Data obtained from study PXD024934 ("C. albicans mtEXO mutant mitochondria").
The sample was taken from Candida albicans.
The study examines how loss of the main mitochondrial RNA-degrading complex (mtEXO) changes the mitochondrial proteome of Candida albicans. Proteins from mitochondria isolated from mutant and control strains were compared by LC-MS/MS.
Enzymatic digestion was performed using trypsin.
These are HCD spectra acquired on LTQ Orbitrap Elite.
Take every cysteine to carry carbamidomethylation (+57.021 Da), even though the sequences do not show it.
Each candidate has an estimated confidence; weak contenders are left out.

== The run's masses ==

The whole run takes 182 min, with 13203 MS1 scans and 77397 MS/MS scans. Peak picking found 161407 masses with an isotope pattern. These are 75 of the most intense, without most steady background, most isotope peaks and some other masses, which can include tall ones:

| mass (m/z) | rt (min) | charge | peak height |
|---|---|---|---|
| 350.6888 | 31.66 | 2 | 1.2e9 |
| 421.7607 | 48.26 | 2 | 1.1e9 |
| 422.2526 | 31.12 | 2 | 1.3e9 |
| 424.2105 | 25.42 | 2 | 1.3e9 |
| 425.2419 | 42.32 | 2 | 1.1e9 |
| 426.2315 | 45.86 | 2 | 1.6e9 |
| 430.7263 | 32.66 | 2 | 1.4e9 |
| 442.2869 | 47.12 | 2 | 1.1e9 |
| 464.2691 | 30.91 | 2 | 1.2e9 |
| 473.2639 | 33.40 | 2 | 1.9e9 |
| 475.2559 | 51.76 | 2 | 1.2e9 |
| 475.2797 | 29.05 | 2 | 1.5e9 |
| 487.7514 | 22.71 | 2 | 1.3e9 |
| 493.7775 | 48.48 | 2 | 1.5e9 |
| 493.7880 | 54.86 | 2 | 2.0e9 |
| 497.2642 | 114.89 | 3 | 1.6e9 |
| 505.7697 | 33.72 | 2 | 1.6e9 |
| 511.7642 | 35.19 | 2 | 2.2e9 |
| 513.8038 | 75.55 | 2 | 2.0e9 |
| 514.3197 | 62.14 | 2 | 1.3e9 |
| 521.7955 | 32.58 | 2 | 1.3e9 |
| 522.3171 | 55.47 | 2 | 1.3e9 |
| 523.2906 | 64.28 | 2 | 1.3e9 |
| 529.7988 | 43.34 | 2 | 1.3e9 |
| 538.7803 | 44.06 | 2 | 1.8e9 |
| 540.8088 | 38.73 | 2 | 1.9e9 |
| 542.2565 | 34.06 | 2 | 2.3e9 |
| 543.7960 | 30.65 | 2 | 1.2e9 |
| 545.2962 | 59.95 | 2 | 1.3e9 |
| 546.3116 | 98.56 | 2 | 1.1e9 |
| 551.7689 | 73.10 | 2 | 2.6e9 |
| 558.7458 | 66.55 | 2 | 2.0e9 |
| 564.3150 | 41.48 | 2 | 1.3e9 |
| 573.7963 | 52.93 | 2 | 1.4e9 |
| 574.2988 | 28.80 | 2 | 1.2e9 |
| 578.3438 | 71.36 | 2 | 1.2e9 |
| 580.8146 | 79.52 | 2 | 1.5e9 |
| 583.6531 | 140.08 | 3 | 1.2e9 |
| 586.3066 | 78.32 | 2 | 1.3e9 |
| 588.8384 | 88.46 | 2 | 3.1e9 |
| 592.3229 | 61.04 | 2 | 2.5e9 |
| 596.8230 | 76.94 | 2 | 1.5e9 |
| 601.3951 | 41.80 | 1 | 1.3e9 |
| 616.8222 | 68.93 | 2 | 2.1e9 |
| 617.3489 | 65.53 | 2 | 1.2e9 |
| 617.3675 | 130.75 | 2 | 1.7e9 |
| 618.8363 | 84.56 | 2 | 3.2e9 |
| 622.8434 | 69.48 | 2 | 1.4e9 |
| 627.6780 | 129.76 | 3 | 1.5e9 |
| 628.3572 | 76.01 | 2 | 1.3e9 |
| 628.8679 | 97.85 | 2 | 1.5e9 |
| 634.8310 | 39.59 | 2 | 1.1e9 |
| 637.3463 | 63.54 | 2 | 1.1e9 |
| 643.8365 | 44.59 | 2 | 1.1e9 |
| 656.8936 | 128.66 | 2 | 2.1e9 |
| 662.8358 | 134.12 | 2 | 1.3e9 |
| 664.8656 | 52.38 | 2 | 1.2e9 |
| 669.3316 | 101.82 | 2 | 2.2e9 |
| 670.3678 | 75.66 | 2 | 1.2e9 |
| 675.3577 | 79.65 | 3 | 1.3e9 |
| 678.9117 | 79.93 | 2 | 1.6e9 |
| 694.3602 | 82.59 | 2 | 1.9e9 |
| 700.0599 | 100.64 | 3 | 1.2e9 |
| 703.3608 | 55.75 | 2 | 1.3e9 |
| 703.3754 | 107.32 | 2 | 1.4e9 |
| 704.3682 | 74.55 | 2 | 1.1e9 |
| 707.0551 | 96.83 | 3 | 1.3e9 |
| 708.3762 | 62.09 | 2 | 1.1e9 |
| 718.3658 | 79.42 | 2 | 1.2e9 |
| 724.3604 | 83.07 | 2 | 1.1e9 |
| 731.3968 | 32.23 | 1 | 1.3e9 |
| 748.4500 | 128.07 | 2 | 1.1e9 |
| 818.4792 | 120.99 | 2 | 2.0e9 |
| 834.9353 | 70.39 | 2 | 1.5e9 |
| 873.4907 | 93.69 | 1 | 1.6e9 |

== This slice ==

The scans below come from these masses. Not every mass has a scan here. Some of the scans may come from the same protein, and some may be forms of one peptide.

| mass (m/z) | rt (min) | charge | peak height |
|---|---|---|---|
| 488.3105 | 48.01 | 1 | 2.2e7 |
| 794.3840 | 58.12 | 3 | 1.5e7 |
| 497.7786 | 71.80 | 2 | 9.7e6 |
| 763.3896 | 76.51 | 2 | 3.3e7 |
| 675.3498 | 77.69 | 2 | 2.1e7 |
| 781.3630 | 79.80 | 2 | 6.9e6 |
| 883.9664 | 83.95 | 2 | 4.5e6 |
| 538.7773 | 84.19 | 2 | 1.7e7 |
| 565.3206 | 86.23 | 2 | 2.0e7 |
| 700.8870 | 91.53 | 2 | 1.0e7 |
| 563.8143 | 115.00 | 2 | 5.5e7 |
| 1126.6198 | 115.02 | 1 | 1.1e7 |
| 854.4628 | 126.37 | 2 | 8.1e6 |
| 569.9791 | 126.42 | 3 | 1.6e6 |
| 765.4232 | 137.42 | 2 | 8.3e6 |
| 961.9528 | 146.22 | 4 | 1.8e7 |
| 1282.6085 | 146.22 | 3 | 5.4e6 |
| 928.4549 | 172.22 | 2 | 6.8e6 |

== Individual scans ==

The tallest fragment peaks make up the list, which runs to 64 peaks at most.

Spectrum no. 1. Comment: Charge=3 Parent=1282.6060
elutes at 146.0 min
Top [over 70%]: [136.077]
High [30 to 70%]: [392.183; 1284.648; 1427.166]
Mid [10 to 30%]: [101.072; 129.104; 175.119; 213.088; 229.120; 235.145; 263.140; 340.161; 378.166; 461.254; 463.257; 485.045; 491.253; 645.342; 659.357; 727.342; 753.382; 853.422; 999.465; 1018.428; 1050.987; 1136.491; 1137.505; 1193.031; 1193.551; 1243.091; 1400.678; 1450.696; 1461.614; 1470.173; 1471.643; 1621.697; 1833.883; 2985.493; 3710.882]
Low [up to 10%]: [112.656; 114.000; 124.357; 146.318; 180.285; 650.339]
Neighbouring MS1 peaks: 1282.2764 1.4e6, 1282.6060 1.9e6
Possible sequences:
* LDYVIDADSPDGVVLGDGDGTVSLLTHTMCHEWQ[Deamidated]K selected as M+1 | possible
* LDYVIDADSPDGVVLGDGDGTVSLLTHTMCHEWQK selected as M+2 | unlikely
Deamidation and a 13C precursor both add about 1 Da.
From: Phospholipid:diacylglycerol acyltransferase (LRO1, A0A1D8PCB0), if the peptide is right
Peaks accounted for, assuming the first:
- Y immonium, 136.077
- b3, 392.183
- y26 2+, 1427.166
- b4, 491.253
- b2, 229.120
- y21 2+, 1193.551
- int YV, 263.140
- int DYV, 378.166
- a4, 463.257
- int YV-CO, 235.145
- y22 2+, 1243.091
- y1-H2O, 129.104
- int THT, 340.161
- y18 2+, 1050.987
- int PD, 213.088
- y11, 1471.643

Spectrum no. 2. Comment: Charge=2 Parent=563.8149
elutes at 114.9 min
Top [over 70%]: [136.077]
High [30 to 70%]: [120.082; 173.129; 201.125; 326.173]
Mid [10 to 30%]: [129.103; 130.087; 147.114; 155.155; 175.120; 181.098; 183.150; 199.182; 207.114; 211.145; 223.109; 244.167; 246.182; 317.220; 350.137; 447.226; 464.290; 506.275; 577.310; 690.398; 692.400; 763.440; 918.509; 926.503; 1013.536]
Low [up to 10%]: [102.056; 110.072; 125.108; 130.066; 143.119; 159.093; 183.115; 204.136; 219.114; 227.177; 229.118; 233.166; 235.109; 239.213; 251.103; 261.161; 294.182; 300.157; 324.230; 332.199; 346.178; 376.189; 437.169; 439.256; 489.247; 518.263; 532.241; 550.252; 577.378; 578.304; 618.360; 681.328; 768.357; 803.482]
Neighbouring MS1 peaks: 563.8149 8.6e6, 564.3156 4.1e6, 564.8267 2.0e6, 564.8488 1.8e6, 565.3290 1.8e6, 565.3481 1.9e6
Possible sequences:
* ISYADLFAVK | confident
From: Cam1-1p (CAM1-1, A0A1D8PNN8)
Peaks accounted for:
- Y immonium, 136.077
- a2, 173.129
- F immonium, 120.082
- b2, 201.125
- y9, 1013.536
- y1, 147.114
- y7, 763.440
- int SY-CO, 223.109
- y1-H2O, 129.103
- y8, 926.503
- y3, 317.220
- y6, 692.400
- y4, 464.290
- int ADLF, 447.226
- int YA-CO, 207.114
- y1-NH3, 130.087
- int YAD, 350.137
- y2, 246.182
- int SYAD, 437.169
- int DLF, 376.189
- int SY, 251.103
- y5, 577.378
- int ADL, 300.157
- int DL, 229.118
- int LF, 261.161
- int LFA, 332.199
- int YA, 235.109
- b3-H2O, 346.178
- b2-H2O, 183.115
- b5-H2O, 532.241
- int FA, 219.114
- b5, 550.252
- int LF-CO, 233.166

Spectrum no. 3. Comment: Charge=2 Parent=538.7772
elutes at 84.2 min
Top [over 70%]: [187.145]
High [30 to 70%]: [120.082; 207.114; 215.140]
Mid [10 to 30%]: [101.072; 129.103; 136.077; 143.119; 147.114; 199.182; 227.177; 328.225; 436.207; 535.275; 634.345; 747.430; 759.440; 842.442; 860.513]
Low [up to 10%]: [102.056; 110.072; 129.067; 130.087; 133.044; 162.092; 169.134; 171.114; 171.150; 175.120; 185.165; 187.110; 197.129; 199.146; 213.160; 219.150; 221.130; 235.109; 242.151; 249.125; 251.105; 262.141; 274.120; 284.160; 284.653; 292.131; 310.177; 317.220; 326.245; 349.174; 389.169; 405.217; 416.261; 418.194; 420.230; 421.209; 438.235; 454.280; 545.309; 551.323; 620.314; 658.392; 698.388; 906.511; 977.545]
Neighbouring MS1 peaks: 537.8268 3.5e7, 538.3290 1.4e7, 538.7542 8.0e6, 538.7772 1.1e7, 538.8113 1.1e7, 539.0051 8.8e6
Possible sequences:
* SFGSFIQYK | confident
From: Phospholipid:diacylglycerol acyltransferase (LRO1, A0A1D8PCB0)
Peaks accounted for:
- F immonium, 120.082
- a2, 207.114
- y1-H2O, 129.103
- Y immonium, 136.077
- y1, 147.114
- y7, 842.442
- Q immonium, 101.072
- b3, 292.131
- b2, 235.109
- y1-NH3, 130.087
- b3-H2O, 274.120
- y2, 310.177
- y3-NH3, 421.209
- int IQY, 405.217
- y4, 551.323
- y3, 438.235
- y5, 698.388
Probable second peptide in the scan: VAFTIEQIR [z=2] - b2 171.114, y1 175.120, y3 416.261, y4 545.309, y5 658.392, y6 759.440, y7 906.511, y8 977.545

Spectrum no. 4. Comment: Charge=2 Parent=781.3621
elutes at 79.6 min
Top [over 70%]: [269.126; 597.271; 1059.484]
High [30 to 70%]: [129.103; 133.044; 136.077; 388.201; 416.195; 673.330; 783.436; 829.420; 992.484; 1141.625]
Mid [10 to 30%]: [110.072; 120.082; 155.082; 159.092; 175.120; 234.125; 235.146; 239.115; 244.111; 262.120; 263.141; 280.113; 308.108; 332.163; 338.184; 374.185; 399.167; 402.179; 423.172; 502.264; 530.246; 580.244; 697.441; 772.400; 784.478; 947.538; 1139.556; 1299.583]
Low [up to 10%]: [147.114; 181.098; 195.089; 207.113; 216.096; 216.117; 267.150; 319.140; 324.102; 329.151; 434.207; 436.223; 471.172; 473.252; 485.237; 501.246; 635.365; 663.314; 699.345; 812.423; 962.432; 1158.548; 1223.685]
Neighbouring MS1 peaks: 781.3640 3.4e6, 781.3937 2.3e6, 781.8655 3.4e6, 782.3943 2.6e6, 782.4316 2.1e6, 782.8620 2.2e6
Possible sequences:
* VYCFYGVGNPTER | confident
From: Phospholipid:diacylglycerol acyltransferase (LRO1, A0A1D8PCB0)
Peaks accounted for:
- int GNP, 269.126
- Y immonium, 136.077
- y8, 829.420
- y9, 992.484
- y6, 673.330
- C(cam) immonium, 133.044
- a2, 235.146
- y1, 175.120
- F immonium, 120.082
- y10, 1139.556
- b3, 423.172
- b2, 263.141
- y4, 502.264
- y11, 1299.583
- y7, 772.400
- int YCF, 471.172
- y4-NH3, 485.237
Probable second peptide in the scan: SAGWVPPSDEEMVR [z=2] - b4 402.179, b5 501.246, y5 663.314, y8 962.432, y9 1059.484, y10 1158.548

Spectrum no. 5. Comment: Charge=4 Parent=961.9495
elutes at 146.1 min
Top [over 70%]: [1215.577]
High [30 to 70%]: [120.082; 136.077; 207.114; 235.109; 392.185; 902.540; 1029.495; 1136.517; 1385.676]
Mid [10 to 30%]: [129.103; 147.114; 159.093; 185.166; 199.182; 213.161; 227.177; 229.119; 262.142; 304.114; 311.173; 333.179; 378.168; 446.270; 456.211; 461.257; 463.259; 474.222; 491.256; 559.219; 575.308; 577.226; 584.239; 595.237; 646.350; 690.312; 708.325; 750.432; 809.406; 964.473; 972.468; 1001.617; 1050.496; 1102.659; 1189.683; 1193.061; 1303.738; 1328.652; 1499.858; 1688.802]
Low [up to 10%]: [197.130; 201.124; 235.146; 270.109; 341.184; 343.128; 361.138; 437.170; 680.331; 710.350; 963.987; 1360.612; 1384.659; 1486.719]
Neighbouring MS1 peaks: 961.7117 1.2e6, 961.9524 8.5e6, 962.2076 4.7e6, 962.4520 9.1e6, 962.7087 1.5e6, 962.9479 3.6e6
Possible sequences:
* LDYVIDADSPDGVVLGDGDGTVSLLTHTMCHEWQK selected as M+1 | probable
From: Phospholipid:diacylglycerol acyltransferase (LRO1, A0A1D8PCB0)
Peaks accounted for:
- Y immonium, 136.077
- y20 2+, 1136.517
- b3, 392.185
- y1, 147.114
- y16 2+, 964.473
- y1-H2O, 129.103
- y21 2+, 1193.061
- W immonium, 159.093
- b4, 491.256
- y18 2+, 1050.496
- y3, 461.257
- b2, 229.119
- a4, 463.259
- int DYV, 378.168
- int PDG, 270.109
- a2, 201.124

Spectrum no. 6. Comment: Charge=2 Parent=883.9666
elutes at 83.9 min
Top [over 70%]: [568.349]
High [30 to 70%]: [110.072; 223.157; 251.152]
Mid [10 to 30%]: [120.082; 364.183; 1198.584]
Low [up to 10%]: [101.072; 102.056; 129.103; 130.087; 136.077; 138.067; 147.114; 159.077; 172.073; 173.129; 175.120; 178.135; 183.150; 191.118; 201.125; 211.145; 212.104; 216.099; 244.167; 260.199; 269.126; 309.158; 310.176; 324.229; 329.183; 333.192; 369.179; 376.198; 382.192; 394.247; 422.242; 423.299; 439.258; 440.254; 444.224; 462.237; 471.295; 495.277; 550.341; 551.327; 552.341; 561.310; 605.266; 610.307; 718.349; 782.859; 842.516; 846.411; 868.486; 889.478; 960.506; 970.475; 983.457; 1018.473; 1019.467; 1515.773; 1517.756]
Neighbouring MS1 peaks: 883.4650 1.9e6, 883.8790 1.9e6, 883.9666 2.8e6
Possible sequences:
* HIMLDTTTGLDPPNIK selected as M+1 | confident
From: Phospholipid:diacylglycerol acyltransferase (LRO1, A0A1D8PCB0)
Peaks accounted for:
- y5, 568.349
- a2, 223.157
- H immonium, 110.072
- b2, 251.152
- b11, 1198.584
- b3-H2O, 364.183
- y1-H2O, 129.103
- y4, 471.295
- b3, 382.192
- int PPNI, 422.242
- y1, 147.114
- int PPN, 309.158
- int PN, 212.104
- b5, 610.307
- y14, 1515.773
- y5-NH3, 551.327
- b4, 495.277
- b9, 970.475
- y2, 260.199
- int TG, 159.077
- y1-NH3, 130.087

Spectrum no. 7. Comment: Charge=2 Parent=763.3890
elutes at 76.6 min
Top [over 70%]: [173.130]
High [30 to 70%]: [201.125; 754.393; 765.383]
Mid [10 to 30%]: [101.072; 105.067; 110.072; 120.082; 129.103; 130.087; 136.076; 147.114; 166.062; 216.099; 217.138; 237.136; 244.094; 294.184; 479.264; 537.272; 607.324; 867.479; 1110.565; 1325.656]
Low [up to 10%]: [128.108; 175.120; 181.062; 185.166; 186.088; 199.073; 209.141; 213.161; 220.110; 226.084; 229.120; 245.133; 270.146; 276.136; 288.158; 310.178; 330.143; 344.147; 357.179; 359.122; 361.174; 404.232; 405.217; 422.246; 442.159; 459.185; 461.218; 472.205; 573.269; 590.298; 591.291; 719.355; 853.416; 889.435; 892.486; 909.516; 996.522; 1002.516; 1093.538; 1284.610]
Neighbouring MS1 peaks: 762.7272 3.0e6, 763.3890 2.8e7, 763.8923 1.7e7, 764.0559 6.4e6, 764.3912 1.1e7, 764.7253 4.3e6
Possible sequences:
* TVSQNEIFQGQFK | confident
From: Cam1-1p (CAM1-1, A0A1D8PNN8)
Peaks accounted for:
- a2, 173.130
- y6, 754.393
- b2, 201.125
- y4, 479.264
- y1-H2O, 129.103
- int SQ, 216.099
- y2, 294.184
- y9, 1110.565
- y1, 147.114
- y7, 867.479
- Q immonium, 101.072
- int NE, 244.094
- y11, 1325.656
- y5, 607.324
- F immonium, 120.082
- y1-NH3, 130.087
- y8, 996.522
- int SQNE, 459.185
- y5-NH3, 590.298
- y3-NH3, 405.217
- int SQN, 330.143
- int NEI, 357.179
- int FQ, 276.136
- y3, 422.246
- int NE-H2O, 226.084
- int FQGQ, 461.218
- int QG, 186.088
- y3-H2O, 404.232
- b3, 288.158
- b3-H2O, 270.146
- y9-NH3, 1093.538

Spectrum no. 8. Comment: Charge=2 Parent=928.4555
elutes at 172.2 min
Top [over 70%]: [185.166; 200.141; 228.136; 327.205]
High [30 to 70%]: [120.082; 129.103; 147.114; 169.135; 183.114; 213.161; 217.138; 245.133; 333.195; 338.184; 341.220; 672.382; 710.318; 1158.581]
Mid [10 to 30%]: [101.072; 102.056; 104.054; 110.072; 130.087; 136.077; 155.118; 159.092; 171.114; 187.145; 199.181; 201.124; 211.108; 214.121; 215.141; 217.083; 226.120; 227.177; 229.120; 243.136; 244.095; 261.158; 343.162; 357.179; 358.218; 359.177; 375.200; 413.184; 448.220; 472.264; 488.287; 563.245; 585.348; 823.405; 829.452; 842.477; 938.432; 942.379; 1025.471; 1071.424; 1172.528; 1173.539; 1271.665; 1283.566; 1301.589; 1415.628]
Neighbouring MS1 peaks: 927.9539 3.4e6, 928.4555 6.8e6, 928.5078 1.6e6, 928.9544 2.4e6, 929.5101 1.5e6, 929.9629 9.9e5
Possible sequences:
* LVNLDQFSDIFDDWK selected as M+1 | confident
From: Phospholipid:diacylglycerol acyltransferase (LRO1, A0A1D8PCB0)
Peaks accounted for:
- a2, 185.166
- b3, 327.205
- F immonium, 120.082
- b2, 213.161
- y1-H2O, 129.103
- y2, 333.195
- y1, 147.114
- y5, 710.318
- y11, 1415.628
- W immonium, 159.092
- y8, 1025.471
- y9 M+1, 1173.539
- y9, 1172.528
- y4, 563.245
- y1-NH3, 130.087
- int NLD, 343.162
- Q immonium, 101.072
- y6, 823.405
- y3, 448.220
- y7, 938.432
- int LDQ, 357.179
- y10-NH3, 1283.566

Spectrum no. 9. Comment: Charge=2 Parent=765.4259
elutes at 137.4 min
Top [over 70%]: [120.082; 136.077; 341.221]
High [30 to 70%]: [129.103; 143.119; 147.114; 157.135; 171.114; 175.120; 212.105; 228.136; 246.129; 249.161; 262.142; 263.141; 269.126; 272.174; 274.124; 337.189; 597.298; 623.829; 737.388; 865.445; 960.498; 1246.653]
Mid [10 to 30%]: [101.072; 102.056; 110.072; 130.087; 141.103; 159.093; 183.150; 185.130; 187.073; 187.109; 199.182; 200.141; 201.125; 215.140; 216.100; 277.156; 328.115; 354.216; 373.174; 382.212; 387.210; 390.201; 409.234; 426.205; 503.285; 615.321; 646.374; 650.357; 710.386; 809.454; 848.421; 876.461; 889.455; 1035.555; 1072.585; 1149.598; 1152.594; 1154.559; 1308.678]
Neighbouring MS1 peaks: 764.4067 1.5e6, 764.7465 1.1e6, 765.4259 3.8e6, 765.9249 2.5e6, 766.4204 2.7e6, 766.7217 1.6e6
Possible sequences:
* GLLPNGIQSFLQDK | confident
From: Phospholipid:diacylglycerol acyltransferase (LRO1, A0A1D8PCB0)
Peaks accounted for:
- F immonium, 120.082
- b2, 171.114
- y11 2+, 623.829
- y11, 1246.653
- a2, 143.119
- y1-H2O, 129.103
- y1, 147.114
- int PNG, 269.126
- y6, 737.388
- y7, 865.445
- y2, 262.142
- y9, 1035.555
- y10, 1149.598
- y7-NH3, 848.421
- y1-NH3, 130.087
- y4, 503.285
- y3, 390.201
- int LPNG, 382.212
- y11-NH3 2+, 615.321
- Q immonium, 101.072
- y3-NH3, 373.174
- y5, 650.357

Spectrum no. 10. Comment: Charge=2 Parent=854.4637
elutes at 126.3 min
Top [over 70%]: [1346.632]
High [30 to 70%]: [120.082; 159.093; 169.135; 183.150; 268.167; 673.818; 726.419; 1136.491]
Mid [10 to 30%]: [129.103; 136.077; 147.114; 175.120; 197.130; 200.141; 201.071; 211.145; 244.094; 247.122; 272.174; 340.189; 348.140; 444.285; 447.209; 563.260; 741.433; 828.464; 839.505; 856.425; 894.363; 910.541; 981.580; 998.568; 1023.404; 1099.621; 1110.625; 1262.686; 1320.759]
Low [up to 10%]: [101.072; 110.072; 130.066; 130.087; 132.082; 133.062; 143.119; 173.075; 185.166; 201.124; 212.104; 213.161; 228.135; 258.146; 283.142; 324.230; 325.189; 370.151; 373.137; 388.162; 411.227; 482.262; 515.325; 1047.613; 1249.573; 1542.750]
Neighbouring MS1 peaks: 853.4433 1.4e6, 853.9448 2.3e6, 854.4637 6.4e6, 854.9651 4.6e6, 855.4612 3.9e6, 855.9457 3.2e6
Possible sequences:
* WSNPLEAALPNAPSLK | confident
From: Phospholipid:diacylglycerol acyltransferase (LRO1, A0A1D8PCB0)
Peaks accounted for:
- y7, 726.419
- W immonium, 159.093
- y4, 444.285
- y10, 981.580
- y1-H2O, 129.103
- y11, 1110.625
- y8, 839.505
- int PLE, 340.189
- y1, 147.114
- y9, 910.541
- y13, 1320.759
- y1-NH3, 130.087
- y5, 515.325
- b3-H2O, 370.151
- int PNA, 283.142
- int NPL, 325.189
- int PLEA, 411.227
- int PLEAA, 482.262
- b3, 388.162

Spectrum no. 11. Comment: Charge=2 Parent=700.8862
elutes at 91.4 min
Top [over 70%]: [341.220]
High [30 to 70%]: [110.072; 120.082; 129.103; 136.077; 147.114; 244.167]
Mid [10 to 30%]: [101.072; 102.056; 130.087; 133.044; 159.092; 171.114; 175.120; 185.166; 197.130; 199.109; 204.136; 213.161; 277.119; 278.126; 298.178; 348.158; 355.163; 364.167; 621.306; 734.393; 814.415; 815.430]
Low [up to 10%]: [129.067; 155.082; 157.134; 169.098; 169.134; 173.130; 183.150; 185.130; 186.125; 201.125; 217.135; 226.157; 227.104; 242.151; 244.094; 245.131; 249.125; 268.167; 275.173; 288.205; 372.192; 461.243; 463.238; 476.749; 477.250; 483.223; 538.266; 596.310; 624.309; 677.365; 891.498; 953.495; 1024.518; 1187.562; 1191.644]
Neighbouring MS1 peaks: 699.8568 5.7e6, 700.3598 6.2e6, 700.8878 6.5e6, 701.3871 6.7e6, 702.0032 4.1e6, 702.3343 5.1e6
Possible sequences:
* FPEQQLAFVPPK | probable
From: Cam1-1p (CAM1-1, A0A1D8PNN8)
Peaks accounted for:
- y3, 341.220
- F immonium, 120.082
- y1-H2O, 129.103
- y2, 244.167
- y1, 147.114
- Q immonium, 101.072
- y1-NH3, 130.087
- int PEQ, 355.163
- E immonium, 102.056
- b7, 814.415
- y2-H2O, 226.157
- a2, 217.135
- b2, 245.131
- int PEQQ, 483.223
- int PEQQL, 596.310

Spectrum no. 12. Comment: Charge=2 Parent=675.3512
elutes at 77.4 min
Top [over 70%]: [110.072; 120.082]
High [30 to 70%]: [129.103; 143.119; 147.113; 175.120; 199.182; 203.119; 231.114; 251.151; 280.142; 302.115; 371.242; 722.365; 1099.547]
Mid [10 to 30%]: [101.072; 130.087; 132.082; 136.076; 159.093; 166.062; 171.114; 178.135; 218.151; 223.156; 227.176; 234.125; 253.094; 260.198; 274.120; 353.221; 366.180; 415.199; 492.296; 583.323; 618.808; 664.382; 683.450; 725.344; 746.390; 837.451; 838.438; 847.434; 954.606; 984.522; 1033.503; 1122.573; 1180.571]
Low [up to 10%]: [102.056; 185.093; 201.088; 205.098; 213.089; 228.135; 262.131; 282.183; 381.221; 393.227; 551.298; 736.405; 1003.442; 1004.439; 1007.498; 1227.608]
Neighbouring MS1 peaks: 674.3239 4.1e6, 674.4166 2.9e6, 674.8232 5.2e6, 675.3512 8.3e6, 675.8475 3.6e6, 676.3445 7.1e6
Possible sequences:
* LHDFTYLVGER | confident
From: Cam1-1p (CAM1-1, A0A1D8PNN8)
Peaks accounted for:
- H immonium, 110.072
- F immonium, 120.082
- b2, 251.151
- y9, 1099.547
- y1, 175.120
- Y immonium, 136.076
- a2, 223.156
- y8, 984.522
- y10 2+, 618.808
- b3, 366.180
- y7, 837.451
- y6, 736.405
- E immonium, 102.056

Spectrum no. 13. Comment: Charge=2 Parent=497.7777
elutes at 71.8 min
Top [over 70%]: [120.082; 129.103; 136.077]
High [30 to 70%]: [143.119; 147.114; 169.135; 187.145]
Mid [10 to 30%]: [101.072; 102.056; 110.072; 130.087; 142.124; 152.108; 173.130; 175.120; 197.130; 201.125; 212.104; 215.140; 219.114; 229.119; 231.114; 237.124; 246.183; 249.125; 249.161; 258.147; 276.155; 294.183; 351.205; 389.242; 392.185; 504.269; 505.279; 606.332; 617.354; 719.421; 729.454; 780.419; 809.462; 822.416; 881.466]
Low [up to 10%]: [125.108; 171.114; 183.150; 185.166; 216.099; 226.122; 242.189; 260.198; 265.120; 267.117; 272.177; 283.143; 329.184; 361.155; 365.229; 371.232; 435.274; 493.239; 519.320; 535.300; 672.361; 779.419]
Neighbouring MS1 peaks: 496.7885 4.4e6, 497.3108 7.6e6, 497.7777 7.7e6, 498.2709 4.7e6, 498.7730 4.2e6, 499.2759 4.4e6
Possible sequences:
* LTYIDLEK | confident
From: Phospholipid:diacylglycerol acyltransferase (LRO1, A0A1D8PCB0)
Peaks accounted for:
- y1-H2O, 129.103
- Y immonium, 136.077
- y1, 147.114
- a2, 187.145
- y1-NH3, 130.087
- b2-H2O, 197.130
- y6, 780.419
- b2, 215.140
- int YID, 392.185
- y4, 504.269
- y7, 881.466
- y5, 617.354
- y3, 389.242
- y2, 276.155
- y2-H2O, 258.147
- E immonium, 102.056
- y3-H2O, 371.232

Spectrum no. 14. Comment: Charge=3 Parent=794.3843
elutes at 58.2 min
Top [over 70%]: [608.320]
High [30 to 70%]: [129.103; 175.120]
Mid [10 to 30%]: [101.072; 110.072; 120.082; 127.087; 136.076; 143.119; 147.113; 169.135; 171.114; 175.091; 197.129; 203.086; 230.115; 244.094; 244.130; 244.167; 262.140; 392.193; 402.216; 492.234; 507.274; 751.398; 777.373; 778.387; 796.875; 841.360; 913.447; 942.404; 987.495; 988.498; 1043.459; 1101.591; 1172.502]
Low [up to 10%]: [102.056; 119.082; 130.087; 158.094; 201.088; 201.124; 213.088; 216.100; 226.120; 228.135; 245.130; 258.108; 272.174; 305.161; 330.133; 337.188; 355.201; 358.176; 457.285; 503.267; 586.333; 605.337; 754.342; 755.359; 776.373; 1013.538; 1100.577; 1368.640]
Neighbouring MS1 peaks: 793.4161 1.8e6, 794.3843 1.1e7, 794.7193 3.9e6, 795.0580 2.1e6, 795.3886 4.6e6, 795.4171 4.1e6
Possible sequences:
* VADKNELKDPVETTSFDTEDK | probable
From: Phospholipid:diacylglycerol acyltransferase (LRO1, A0A1D8PCB0)
Peaks accounted for:
- y1-H2O, 129.103
- b18-NH3 2+, 987.495
- y9, 1043.459
- y10, 1172.502
- y7, 841.360
- F immonium, 120.082
- y1, 147.113
- b2, 171.114
- a2, 143.119
- y4, 492.234
- y8, 942.404
- y2-H2O, 244.130
- y2, 262.140
- b9 2+, 507.274
- y6, 754.342
- b9, 1013.538
- y1-NH3, 130.087
- E immonium, 102.056
- int DKN, 358.176
- y12, 1368.640
- b11 2+, 605.337

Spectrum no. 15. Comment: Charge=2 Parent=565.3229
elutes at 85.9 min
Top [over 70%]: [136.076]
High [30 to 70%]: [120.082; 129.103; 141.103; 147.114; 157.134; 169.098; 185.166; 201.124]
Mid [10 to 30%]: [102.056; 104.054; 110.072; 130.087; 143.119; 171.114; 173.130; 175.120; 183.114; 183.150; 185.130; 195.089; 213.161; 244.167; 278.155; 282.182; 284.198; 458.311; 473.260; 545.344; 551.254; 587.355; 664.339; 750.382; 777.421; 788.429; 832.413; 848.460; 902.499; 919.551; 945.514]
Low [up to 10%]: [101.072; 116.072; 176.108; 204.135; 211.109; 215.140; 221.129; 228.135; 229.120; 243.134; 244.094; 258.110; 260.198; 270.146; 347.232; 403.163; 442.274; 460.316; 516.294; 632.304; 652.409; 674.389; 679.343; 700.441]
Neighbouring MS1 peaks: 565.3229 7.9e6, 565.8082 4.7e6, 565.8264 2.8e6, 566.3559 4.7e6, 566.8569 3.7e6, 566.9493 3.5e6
Possible sequences:
* AIPALISGEMK | confident
From: Phospholipid:diacylglycerol acyltransferase (LRO1, A0A1D8PCB0)
Peaks accounted for:
- a2, 157.134
- y1-H2O, 129.103
- y1, 147.114
- y5, 551.254
- b3, 282.182
- y7, 777.421
- y6, 664.339
- y8, 848.460
- y1-NH3, 130.087
- M immonium, 104.054
- E immonium, 102.056
- b2, 185.130
- y2, 278.155
- y9, 945.514
- y9 2+, 473.260

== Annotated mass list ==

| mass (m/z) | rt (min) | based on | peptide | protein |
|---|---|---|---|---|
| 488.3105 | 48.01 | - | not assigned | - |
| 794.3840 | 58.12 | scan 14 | VADKNELKDPVETTSFDTEDK | LRO1 |
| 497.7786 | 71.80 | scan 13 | LTYIDLEK | LRO1 |
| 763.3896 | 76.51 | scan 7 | TVSQNEIFQGQFK | CAM1-1 |
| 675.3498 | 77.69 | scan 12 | LHDFTYLVGER | CAM1-1 |
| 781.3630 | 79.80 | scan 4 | VYCFYGVGNPTER | LRO1 |
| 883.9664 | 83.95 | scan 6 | HIMLDTTTGLDPPNIK selected as M+1 | LRO1 |
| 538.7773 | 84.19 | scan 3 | SFGSFIQYK | LRO1 |
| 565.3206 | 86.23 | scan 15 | AIPALISGEMK | LRO1 |
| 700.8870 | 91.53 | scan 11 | FPEQQLAFVPPK | CAM1-1 |
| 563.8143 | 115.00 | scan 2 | ISYADLFAVK | CAM1-1 |
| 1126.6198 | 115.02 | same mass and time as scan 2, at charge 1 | ISYADLFAVK | CAM1-1 |
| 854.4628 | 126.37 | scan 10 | WSNPLEAALPNAPSLK | LRO1 |
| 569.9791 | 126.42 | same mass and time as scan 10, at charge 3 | WSNPLEAALPNAPSLK | LRO1 |
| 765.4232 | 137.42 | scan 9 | GLLPNGIQSFLQDK | LRO1 |
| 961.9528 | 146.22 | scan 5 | LDYVIDADSPDGVVLGDGDGTVSLLTHTMCHEWQK selected as M+1 | LRO1 |
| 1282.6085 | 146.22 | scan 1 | LDYVIDADSPDGVVLGDGDGTVSLLTHTMCHEWQ[Deamidated]K selected as M+1 (uncertain) | LRO1, if the peptide is right |
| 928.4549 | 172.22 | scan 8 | LVNLDQFSDIFDDWK selected as M+1 | LRO1 |

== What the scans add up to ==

- Scans 2, 7, 11 and 12: 4 peptides of Cam1-1p (CAM1-1, A0A1D8PNN8). These scans cover residues 141-161, 188-200 and 204-215 of its 418 residues.
- Scans 3, 4, 5, 6, 8, 9, 10, 13, 14 and 15: 10 peptides of Phospholipid:diacylglycerol acyltransferase (LRO1, A0A1D8PCB0). These scans cover residues 25-45, 137-151, 158-171, 257-272, 318-325, 402-412, 483-491, 546-574 and 587-621 of its 698 residues. Scan 1 may belong here too.